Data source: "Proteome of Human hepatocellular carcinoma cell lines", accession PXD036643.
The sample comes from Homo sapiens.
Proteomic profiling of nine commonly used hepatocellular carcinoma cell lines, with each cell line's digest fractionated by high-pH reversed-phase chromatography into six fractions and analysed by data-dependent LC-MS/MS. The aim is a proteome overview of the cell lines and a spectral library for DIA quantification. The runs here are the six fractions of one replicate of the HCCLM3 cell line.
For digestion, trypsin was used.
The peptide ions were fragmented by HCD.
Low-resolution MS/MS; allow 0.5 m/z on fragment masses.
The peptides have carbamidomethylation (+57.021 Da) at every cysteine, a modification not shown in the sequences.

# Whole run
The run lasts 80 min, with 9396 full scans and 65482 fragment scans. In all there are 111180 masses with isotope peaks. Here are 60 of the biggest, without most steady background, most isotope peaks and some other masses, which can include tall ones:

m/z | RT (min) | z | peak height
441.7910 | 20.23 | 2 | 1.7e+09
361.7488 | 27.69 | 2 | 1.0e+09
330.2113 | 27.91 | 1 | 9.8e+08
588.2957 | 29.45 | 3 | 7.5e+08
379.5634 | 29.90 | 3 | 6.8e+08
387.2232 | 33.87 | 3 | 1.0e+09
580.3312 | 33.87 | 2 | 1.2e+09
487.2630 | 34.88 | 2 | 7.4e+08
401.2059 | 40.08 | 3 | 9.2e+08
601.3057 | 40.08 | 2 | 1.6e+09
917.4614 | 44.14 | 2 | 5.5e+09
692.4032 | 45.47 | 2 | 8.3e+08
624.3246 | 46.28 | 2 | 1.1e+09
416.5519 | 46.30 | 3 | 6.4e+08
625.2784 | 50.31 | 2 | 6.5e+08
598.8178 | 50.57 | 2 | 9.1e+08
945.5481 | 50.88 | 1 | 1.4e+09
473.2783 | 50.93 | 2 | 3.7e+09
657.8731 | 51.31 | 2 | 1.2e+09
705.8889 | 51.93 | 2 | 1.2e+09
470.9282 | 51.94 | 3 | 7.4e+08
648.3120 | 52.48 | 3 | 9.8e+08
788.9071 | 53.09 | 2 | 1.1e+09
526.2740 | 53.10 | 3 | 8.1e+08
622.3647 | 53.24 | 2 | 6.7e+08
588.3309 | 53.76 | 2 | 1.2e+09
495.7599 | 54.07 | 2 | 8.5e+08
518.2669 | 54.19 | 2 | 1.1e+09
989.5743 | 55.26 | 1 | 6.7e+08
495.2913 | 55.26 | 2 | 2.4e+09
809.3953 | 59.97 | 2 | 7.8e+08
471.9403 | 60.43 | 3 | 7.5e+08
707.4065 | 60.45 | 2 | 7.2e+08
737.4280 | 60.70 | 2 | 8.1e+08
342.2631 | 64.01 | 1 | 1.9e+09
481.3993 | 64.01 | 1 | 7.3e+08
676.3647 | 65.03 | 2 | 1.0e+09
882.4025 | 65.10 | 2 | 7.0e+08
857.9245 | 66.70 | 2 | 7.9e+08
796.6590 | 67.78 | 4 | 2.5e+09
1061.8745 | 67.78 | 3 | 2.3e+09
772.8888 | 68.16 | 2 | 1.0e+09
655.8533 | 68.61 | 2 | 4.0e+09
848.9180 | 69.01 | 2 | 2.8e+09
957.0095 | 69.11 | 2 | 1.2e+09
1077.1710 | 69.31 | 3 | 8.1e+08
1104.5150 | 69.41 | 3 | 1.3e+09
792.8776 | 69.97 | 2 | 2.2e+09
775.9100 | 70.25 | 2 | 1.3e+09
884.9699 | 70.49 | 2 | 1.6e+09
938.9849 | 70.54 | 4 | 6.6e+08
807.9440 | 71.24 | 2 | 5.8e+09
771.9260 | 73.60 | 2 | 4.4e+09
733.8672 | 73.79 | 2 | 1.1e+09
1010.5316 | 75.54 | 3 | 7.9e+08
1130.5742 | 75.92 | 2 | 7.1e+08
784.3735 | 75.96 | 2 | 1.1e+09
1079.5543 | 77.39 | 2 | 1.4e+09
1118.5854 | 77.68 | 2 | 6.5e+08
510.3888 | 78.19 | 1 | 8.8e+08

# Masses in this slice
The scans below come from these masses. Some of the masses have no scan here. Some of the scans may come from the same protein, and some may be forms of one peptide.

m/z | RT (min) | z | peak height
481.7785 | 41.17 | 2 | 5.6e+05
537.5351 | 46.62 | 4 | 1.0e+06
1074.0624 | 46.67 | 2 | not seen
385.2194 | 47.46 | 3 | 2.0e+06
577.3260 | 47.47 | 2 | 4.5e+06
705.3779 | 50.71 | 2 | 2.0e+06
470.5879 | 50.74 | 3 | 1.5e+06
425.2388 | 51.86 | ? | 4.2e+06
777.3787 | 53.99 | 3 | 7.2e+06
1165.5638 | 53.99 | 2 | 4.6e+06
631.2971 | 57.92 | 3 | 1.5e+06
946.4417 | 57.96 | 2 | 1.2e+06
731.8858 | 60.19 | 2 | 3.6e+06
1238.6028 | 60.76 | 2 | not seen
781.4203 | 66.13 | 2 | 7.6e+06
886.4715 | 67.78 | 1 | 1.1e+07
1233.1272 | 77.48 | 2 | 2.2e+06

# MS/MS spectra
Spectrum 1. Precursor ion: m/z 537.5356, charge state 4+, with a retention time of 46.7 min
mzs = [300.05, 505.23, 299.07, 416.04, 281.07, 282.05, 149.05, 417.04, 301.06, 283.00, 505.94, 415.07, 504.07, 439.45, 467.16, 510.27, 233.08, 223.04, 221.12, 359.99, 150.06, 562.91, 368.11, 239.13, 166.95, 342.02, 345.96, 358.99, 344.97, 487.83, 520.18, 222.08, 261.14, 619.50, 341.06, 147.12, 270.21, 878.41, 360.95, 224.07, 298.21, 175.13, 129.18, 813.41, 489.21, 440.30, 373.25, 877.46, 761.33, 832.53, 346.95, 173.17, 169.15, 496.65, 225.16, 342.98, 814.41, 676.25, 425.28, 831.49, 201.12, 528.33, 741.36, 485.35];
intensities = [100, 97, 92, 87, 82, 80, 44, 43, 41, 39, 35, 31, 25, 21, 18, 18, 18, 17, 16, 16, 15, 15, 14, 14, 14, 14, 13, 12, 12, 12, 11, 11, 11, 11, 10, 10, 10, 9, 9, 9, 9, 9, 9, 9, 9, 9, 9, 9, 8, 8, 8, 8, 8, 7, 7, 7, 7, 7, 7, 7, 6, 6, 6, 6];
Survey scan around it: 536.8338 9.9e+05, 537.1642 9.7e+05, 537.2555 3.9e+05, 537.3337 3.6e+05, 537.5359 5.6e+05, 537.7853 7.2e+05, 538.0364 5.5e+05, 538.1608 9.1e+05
Labelled peaks: 147.12 y1 +K, 489.21 y5, 741.36 y7 +DH, 878.41 y8 +H, 562.91 y10^2 +FV, 619.50 y11^2 +L, 239.13 b2 +TH, 368.11 b3 +E, 467.16 b4 +V, 761.33 b14^2, 201.12 y2-NH3, 221.12 b2-H2O
Call: THEVVGSSLLFVHDHTGLAK
Assignment confidence: highly likely, 90%
Source protein: Inositol-trisphosphate 3-kinase C (ITPKC, Q96DU7)

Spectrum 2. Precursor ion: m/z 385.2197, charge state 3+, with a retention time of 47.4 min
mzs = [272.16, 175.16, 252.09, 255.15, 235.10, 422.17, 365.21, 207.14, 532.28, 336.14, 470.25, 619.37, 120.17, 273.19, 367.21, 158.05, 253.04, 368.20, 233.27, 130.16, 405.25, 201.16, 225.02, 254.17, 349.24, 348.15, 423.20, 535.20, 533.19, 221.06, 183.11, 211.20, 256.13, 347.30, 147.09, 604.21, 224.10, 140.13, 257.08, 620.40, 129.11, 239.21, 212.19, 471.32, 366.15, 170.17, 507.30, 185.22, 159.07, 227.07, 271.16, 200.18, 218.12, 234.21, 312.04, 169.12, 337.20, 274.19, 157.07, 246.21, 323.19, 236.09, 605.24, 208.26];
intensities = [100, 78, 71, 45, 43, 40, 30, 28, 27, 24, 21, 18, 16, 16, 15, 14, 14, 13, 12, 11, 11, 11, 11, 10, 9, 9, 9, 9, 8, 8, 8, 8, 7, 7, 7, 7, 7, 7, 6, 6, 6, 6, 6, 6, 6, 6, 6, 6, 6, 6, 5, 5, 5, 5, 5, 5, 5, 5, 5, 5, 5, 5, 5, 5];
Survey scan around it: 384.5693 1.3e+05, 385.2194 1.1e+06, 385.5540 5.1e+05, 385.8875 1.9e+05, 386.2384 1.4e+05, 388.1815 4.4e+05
Labelled peaks: 175.16 y1 +R, 272.16 y2 +P, 532.28 y4 +FI, 619.37 y5 +S, 252.09 b2 +NH, 365.21 b3 +I, 422.17 b4 +G, 535.20 b5 +I, 157.07 y1-H2O, 158.05 y1-NH3, 255.15 y2-NH3, 235.10 b2-NH3, 348.15 b3-NH3, 224.10 a2, 367.21 y3-H2O or y6^2, 120.17 immonium F, 366.15 b3 iso1, 423.20 b4 iso1, 533.19 y4 iso1, 620.40 y5 iso1
Call: NHIGISFIPR
Assignment confidence: almost certain, 99%
Source protein: Filamin-B (FLNB, O75369)

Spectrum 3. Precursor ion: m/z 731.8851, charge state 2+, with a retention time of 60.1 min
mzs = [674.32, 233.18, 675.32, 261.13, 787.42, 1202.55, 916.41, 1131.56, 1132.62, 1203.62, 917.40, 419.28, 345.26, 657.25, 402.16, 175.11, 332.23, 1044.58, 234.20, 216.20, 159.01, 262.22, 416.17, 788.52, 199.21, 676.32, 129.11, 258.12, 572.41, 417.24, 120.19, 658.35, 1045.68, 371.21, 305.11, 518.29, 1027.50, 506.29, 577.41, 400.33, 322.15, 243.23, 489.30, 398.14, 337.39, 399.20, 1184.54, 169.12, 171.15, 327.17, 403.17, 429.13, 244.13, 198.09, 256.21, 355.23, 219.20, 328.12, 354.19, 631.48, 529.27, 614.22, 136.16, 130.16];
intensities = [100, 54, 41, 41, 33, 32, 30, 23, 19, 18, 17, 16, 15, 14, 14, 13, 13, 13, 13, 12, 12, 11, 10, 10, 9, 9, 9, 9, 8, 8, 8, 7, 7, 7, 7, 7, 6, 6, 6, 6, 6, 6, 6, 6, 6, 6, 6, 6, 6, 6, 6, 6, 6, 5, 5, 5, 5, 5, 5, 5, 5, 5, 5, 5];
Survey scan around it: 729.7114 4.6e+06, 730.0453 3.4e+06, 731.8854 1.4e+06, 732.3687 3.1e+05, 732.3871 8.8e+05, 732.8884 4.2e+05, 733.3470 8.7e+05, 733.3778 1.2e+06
Labelled peaks: 175.11 y1 +R, 322.15 y2 +F, 506.29 y4 +SP, 577.41 y5 +A, 674.32 y6 +P, 787.42 y7 +I, 916.41 y8 +E, 1044.58 y9 +Q, 1131.56 y10 +S, 1202.55 y11 +A, 261.13 b2 +LF, 332.23 b3 +A, 676.32 b6 +SQE, 305.11 y2-NH3, 489.30 y4-NH3, 657.25 y6-NH3, 1184.54 y11-H2O, 243.23 b2-H2O, 529.27 b5-H2O, 233.18 a2, 402.16 y3-NH3 or b4-NH3, 419.28 y3 or b4, 120.19 immonium F, 675.32 y6 iso1, 788.52 y7 iso1, 917.40 y8 iso1, 1045.68 y9 iso1, 1132.62 y10 iso1, 1203.62 y11 iso1
Call: LFASQEIPASPFR
Assignment confidence: almost certain, 99%
Source protein: Filamin-B (FLNB, O75369)

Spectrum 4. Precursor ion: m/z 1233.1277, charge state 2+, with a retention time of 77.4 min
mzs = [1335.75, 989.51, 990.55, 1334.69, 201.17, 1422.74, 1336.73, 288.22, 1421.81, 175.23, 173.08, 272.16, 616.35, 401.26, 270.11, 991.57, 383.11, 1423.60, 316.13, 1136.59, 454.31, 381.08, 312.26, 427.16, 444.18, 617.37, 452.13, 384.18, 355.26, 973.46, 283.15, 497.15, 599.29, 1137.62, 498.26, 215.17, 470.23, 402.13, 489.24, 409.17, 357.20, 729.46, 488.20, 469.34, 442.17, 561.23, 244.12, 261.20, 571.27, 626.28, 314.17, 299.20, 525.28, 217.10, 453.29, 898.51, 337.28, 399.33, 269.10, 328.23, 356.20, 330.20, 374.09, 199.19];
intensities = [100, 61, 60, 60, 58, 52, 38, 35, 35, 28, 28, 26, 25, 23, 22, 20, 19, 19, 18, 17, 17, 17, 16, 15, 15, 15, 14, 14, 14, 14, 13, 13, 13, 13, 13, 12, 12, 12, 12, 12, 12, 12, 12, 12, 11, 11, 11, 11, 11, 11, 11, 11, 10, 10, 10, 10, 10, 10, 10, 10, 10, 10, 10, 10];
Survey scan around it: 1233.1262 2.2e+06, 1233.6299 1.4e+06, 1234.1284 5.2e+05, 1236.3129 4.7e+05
Labelled peaks: 175.23 y1 +R, 288.22 y2 +L, 616.35 y5 +NTL, 729.46 y6 +L, 989.51 y8 +PY, 1136.59 y9 +F, 1334.69 y11 +PT, 1421.81 y12 +S, 201.17 b2 +SL, 272.16 b3 +A, 488.20 b5 +ES, 270.11 y2-H2O, 599.29 y5-NH3, 383.11 b4-H2O, 470.23 b5-H2O, 898.51 b9-NH3, 173.08 a2, 244.12 a3, 401.26 y3 or b4, 1137.62 y9 iso1
Call: SLAESLDQAESPTFPYLNTLLR
Assignment confidence: almost certain, 99%
Source protein: Exosome complex exonuclease RRP44 (DIS3, Q9Y2L1)

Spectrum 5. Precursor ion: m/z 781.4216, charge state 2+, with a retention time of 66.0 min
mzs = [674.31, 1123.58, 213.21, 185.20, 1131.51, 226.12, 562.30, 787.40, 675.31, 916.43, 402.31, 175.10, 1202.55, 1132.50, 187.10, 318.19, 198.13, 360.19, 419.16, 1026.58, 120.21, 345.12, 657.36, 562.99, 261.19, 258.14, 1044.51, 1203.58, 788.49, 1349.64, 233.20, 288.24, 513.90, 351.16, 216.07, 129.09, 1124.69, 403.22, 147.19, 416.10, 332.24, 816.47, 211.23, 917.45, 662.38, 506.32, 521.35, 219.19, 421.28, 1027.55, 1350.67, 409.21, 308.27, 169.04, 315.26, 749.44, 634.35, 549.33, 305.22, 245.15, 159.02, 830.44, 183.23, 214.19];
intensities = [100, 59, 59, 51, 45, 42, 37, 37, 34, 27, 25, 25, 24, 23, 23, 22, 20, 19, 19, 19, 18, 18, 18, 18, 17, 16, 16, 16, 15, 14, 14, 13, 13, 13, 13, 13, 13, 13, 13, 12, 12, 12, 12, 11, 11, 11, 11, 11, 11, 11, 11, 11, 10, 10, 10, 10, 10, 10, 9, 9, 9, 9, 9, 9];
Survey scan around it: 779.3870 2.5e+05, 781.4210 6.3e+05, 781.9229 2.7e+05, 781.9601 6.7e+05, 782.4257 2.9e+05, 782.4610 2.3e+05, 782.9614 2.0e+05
Relative to scan 3, this peptide measures about 99.07 Da heavier. Recurring here: that scan's y1, y4, y6, y7, y8, y9, y10 and y11. Moved by the same mass: scan 3's b2 to 360.19 (b3 here).
Labelled peaks: 175.10 y1 +R, 419.16 y3 +PF, 506.32 y4 +S, 674.31 y6 +PA, 787.40 y7 +I, 916.43 y8 +E, 1044.51 y9 +Q, 1131.51 y10 +S, 1202.55 y11 +A, 1349.64 y12 +F, 213.21 b2 +VL, 360.19 b3 +F, 185.20 a2, 332.24 a3, 675.31 y6 iso1, 788.49 y7 iso1, 917.45 y8 iso1, 1132.50 y10 iso1, 1203.58 y11 iso1, 1350.67 y12 iso1
Call: VLFASQEIPASPFR
Assignment confidence: almost certain, 99%
Source protein: Filamin-B (FLNB, O75369)

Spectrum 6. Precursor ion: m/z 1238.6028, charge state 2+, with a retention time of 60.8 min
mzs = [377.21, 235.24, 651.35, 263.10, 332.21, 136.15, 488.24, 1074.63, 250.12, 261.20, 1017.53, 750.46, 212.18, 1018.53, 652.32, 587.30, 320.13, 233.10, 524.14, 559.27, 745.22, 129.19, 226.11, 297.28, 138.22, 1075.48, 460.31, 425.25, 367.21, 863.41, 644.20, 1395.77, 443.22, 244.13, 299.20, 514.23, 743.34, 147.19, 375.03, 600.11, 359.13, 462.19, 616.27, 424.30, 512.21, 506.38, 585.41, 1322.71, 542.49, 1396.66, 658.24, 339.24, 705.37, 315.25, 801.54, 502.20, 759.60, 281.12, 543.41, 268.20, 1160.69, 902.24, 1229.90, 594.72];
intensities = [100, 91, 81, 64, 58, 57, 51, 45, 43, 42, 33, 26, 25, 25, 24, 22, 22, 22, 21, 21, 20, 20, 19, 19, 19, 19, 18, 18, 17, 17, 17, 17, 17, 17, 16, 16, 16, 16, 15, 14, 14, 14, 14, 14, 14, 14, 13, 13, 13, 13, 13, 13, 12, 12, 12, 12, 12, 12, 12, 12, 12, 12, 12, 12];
Labelled peaks: 147.19 y1 +K, 261.20 y2 +N, 332.21 y3 +A, 488.24 y5 +GV, 651.35 y6 +Y, 750.46 y7 +V, 1017.53 y10 +PGL, 1074.63 y11 +G, 1395.77 y14 +SAY, 263.10 b2 +YV, 377.21 b3 +N, 129.19 y1-H2O, 244.13 y2-NH3, 315.25 y3-NH3, 359.13 b3-H2O, 235.24 a2, 512.21 a4, 863.41 y8 or y18^2, 1229.90 parent-H2O^2, 652.32 y6 iso1, 1018.53 y10 iso1, 1075.48 y11 iso1, 1396.66 y14 iso1
Call: YVNYPNSGSVSAYGPGLVYGVANK
Assignment confidence: almost certain, 99%
Source protein: Filamin-B (FLNB, O75369)

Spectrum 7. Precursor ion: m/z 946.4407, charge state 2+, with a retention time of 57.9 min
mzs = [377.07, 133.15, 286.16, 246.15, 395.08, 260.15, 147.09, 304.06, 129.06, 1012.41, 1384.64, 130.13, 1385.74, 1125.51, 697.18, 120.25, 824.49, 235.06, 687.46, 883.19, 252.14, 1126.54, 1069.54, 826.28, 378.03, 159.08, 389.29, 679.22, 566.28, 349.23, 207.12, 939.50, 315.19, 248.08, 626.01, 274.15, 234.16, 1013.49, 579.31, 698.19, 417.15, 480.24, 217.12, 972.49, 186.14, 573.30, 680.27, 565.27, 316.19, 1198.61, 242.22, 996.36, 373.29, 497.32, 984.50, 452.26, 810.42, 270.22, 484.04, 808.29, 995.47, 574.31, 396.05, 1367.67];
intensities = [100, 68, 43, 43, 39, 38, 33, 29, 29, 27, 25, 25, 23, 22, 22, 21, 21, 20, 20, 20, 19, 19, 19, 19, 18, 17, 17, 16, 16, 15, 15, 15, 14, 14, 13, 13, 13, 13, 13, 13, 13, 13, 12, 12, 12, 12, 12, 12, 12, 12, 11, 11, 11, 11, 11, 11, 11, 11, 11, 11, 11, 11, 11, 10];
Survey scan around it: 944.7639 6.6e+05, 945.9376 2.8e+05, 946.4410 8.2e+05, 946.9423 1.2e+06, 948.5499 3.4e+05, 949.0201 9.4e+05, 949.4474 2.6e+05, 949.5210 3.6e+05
Labelled peaks: 147.09 y1 +K, 260.15 y2 +L, 373.29 y3 +I, 573.30 y5 +AE, 687.46 y6 +N, 824.49 y7 +H, 1069.54 y9 +MN, 1198.61 y10 +E, 1384.64 y11 +W, 235.06 b2 +FS, 395.08 b3 +C, 129.06 y1-H2O, 242.22 y2-H2O, 217.12 b2-H2O, 377.07 b3-H2O, 207.12 a2, 480.24 a4, 159.08 immonium W, 378.03 b3-H2O iso1, 396.05 b3 iso1, 1385.74 y11 iso1
Call: FSCIWEMNHNAEILK
Assignment confidence: almost certain, 99%
Source protein: Exosome complex exonuclease RRP44 (DIS3, Q9Y2L1)

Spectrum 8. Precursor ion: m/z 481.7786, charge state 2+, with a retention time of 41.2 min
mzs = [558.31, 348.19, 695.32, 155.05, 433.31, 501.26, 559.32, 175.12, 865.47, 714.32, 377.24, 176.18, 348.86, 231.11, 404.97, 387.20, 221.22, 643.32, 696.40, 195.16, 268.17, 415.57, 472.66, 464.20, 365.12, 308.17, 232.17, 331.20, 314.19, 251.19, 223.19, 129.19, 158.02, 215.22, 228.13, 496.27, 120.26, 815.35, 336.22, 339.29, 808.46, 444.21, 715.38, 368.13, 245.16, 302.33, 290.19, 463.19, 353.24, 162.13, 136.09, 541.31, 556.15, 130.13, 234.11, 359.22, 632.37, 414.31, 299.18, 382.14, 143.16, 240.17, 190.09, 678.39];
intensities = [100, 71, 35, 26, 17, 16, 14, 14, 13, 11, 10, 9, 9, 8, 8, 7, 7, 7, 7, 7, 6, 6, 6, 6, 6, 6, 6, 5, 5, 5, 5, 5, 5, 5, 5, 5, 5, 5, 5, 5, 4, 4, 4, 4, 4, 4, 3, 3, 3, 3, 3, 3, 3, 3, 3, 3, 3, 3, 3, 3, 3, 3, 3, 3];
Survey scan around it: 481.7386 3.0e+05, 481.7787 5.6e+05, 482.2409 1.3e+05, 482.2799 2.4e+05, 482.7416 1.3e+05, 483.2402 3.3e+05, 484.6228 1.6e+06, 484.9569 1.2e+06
Labelled peaks: 175.12 y1 +R, 331.20 y3 +VG, 501.26 y5 +GI, 558.31 y6 +G, 695.32 y7 +H, 348.19 y7^2, 808.46 y8 +L, 865.47 y9 +G, 433.31 y9^2, 155.05 b2 +PG, 268.17 b3 +L, 632.37 b7, 158.02 y1-NH3, 314.19 y3-NH3, 541.31 y6-NH3, 678.39 y7-NH3, 387.20 b4-H2O, 714.32 b8-NH3, 240.17 a3, 377.24 a4, 559.32 y6 iso1, 696.40 y7 iso1, 715.38 b8-NH3 iso1
Call: PGLHGGIVGR
Assignment confidence: almost certain, 99%
Source protein: Filamin-B (FLNB, O75369)

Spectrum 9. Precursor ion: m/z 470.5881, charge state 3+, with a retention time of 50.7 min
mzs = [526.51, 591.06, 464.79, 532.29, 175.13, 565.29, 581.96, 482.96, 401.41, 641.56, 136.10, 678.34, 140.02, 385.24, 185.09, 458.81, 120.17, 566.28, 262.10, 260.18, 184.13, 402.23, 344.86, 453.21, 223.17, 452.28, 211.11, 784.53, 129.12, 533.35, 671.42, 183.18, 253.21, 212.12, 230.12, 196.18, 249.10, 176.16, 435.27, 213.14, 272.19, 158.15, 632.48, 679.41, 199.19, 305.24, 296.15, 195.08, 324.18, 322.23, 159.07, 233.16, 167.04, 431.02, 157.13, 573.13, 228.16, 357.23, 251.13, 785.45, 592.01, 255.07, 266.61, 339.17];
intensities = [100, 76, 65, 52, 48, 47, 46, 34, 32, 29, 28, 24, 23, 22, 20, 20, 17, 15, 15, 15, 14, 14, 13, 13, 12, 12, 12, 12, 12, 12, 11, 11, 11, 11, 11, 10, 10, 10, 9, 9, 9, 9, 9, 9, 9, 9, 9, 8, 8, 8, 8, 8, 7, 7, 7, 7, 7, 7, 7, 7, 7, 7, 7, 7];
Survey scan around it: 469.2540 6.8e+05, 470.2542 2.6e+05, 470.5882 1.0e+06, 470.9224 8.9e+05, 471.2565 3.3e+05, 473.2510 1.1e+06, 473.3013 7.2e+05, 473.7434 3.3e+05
Labelled peaks: 175.13 y1 +R, 322.23 y2 +F, 435.27 y3 +L, 532.29 y4 +P, 266.61 y4^2, 344.86 y5^2 +R, 401.41 y6^2 +L, 482.96 y7^2 +Y, 526.51 y8^2 +S, 591.06 y9^2 +E, 641.56 y10^2 +T, 230.12 b2 +QT, 157.13 y1-H2O, 305.24 b5^2 or y2-NH3, 464.79 parent-H2O^3, 120.17 immonium F, 136.10 immonium Y, 533.35 y4 iso1
Call: QTESYLRPLFR
Assignment confidence: almost certain, 99%
Source protein: Pre-mRNA-splicing factor 18 (PRPF18, Q99633)

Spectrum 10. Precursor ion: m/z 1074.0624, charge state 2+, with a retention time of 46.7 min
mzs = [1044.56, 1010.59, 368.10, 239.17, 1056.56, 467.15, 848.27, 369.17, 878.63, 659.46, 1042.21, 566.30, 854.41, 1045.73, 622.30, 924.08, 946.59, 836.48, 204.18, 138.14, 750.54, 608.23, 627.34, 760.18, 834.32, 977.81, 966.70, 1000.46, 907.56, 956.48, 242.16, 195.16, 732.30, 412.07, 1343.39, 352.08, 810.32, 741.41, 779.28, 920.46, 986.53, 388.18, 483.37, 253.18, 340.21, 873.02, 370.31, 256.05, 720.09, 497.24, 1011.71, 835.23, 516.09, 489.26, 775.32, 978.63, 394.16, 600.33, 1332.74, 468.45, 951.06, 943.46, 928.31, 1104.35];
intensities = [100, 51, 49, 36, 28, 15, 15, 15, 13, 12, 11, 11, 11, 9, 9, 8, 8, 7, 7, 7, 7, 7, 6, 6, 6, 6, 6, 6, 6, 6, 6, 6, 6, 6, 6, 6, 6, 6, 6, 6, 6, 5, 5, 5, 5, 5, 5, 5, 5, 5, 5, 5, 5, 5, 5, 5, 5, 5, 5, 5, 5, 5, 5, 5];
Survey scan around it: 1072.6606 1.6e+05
Same neutral mass as scan 1, at another charge and at about the same time. The peaks in common include that scan's b2, b3, b4, y5, y7 and y8.
Labelled peaks: 388.18 y4, 489.26 y5 +T, 741.41 y7 +DH, 878.63 y8 +H, 239.17 b2 +TH, 368.10 b3 +E, 467.15 b4 +V, 566.30 b5 +V, 1332.74 y12-H2O, 779.28 b8-H2O, 340.21 a3, 369.17 b3 iso1
Call: THEVVGSSLLFVHDHTGLAK
Assignment confidence: highly likely, 90%
Source protein: Inositol-trisphosphate 3-kinase C (ITPKC, Q96DU7)

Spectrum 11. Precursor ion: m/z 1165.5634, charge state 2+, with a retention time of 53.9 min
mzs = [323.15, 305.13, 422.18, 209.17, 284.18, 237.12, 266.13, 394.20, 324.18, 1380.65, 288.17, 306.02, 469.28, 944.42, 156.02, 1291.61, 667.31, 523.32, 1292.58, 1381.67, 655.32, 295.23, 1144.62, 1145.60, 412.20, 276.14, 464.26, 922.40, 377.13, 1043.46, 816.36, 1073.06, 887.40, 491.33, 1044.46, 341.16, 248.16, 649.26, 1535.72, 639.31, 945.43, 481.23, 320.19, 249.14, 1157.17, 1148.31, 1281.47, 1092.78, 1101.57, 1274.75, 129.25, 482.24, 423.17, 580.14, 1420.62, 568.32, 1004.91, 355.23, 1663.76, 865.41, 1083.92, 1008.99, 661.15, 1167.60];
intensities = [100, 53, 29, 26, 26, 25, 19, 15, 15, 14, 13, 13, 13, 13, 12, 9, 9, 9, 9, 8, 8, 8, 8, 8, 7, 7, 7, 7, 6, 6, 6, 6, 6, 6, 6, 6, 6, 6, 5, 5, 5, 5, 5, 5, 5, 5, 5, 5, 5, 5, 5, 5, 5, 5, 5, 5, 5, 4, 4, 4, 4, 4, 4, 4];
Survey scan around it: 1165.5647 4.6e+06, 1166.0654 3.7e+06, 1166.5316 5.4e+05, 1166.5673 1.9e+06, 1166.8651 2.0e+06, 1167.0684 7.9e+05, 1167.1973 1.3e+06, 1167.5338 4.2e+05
Labelled peaks: 284.18 y2 +HK, 355.23 y3 +A, 412.20 y4 +G, 469.28 y5 +G, 887.40 y9, 944.42 y10 +G, 1043.46 y11 +V, 1144.62 y12 +T, 1291.61 y13 +F, 1663.76 y16 +PFQ, 1073.06 y21^2, 323.15 b3 +GQH, 422.18 b4 +V, 523.32 b5 +T, 580.14 b6 +G, 667.31 b7 +S, 129.25 y1-H2O, 266.13 y2-H2O, 305.13 b3-H2O, 649.26 b7-H2O, 295.23 a3, 639.31 a7, 394.20 a4 or y4-H2O, 423.17 b4 iso1, 945.43 y10 iso1, 1292.58 y13 iso1
Call: GQHVTGSPFQFTVGPLGEGGAHK, carrying a sodium ion in place of a proton (+21.982 Da) at an undetermined site
Assignment confidence: highly likely, 90%
Source protein: Filamin-B (FLNB, O75369)

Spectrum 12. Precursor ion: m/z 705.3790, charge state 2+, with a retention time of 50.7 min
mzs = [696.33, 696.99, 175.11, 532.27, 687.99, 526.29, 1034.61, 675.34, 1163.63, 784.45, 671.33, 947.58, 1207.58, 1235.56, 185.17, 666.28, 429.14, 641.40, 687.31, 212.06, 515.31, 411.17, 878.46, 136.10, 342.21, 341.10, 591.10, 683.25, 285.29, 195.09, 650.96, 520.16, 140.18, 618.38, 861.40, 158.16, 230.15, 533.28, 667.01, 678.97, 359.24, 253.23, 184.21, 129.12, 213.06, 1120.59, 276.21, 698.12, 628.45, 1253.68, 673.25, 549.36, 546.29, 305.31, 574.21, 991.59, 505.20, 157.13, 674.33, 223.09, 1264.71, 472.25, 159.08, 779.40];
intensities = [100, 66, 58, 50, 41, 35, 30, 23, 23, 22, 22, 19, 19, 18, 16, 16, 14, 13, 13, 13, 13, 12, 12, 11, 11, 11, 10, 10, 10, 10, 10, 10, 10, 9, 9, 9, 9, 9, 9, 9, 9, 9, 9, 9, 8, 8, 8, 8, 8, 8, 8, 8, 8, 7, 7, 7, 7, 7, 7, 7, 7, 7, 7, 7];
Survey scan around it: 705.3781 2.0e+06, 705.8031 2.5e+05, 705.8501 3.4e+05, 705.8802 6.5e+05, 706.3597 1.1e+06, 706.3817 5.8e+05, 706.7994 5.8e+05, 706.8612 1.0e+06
The same neutral mass as scan 9, in a different charge state and at about the same time. Recurring here: scan 9's b2, y1, y4, y8^2 and y10^2.
Labelled peaks: 175.11 y1 +R, 532.27 y4 +PLF, 526.29 y8^2, 641.40 y10^2 +TE, 230.15 b2 +QT, 359.24 b3 +E, 878.46 b7, 1235.56 b10 +PLF, 618.38 b10^2, 157.13 y1-H2O, 515.31 y4-NH3, 671.33 y5-NH3, 784.45 y6-NH3, 1264.71 y10-NH3, 212.06 b2-H2O, 341.10 b3-H2O, 342.21 b3-NH3, 429.14 b4-NH3, 861.40 b7-NH3, 1207.58 a10, 591.10 b5-H2O or y9^2, 696.33 parent-H2O^2, 136.10 immonium Y, 533.28 y4 iso1
Call: QTESYLRPLFR
Assignment confidence: almost certain, 99%
Source protein: Pre-mRNA-splicing factor 18 (PRPF18, Q99633)

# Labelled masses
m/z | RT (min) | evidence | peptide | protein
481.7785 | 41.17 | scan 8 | PGLHGGIVGR | FLNB
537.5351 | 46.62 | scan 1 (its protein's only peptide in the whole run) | THEVVGSSLLFVHDHTGLAK | ITPKC (rests on one peptide)
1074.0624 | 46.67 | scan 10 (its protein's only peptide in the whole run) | THEVVGSSLLFVHDHTGLAK | ITPKC (rests on one peptide)
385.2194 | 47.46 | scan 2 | NHIGISFIPR | FLNB
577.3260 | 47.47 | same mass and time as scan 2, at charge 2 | NHIGISFIPR | FLNB
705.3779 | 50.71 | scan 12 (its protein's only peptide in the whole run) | QTESYLRPLFR | PRPF18 (rests on one peptide)
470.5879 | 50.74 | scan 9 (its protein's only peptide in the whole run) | QTESYLRPLFR | PRPF18 (rests on one peptide)
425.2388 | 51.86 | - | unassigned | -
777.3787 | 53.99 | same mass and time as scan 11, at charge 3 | GQHVTGSPFQFTVGPLGEGGAHK with a sodium ion in place of a proton (+21.982 Da) (unlocalised) | FLNB
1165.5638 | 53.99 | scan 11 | GQHVTGSPFQFTVGPLGEGGAHK, carrying a sodium ion in place of a proton (+21.982 Da) at an undetermined site | FLNB
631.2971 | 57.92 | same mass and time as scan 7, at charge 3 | FSCIWEMNHNAEILK | DIS3
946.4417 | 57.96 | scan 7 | FSCIWEMNHNAEILK | DIS3
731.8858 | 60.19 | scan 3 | LFASQEIPASPFR | FLNB
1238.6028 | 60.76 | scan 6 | YVNYPNSGSVSAYGPGLVYGVANK | FLNB
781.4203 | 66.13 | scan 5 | VLFASQEIPASPFR | FLNB
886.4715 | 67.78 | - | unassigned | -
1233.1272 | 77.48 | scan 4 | SLAESLDQAESPTFPYLNTLLR | DIS3

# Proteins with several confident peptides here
- Scans 2, 3, 5, 6, 8 and 11: 6 peptides of Filamin-B (FLNB, O75369). These scans cover residues 557-566, 823-836, 1815-1838, 1960-1969 and 2173-2195 of its 2602 residues.
- Scans 4 and 7: 2 peptides of Exosome complex exonuclease RRP44 (DIS3, Q9Y2L1). These scans cover residues 560-574 and 720-741 of its 958 residues.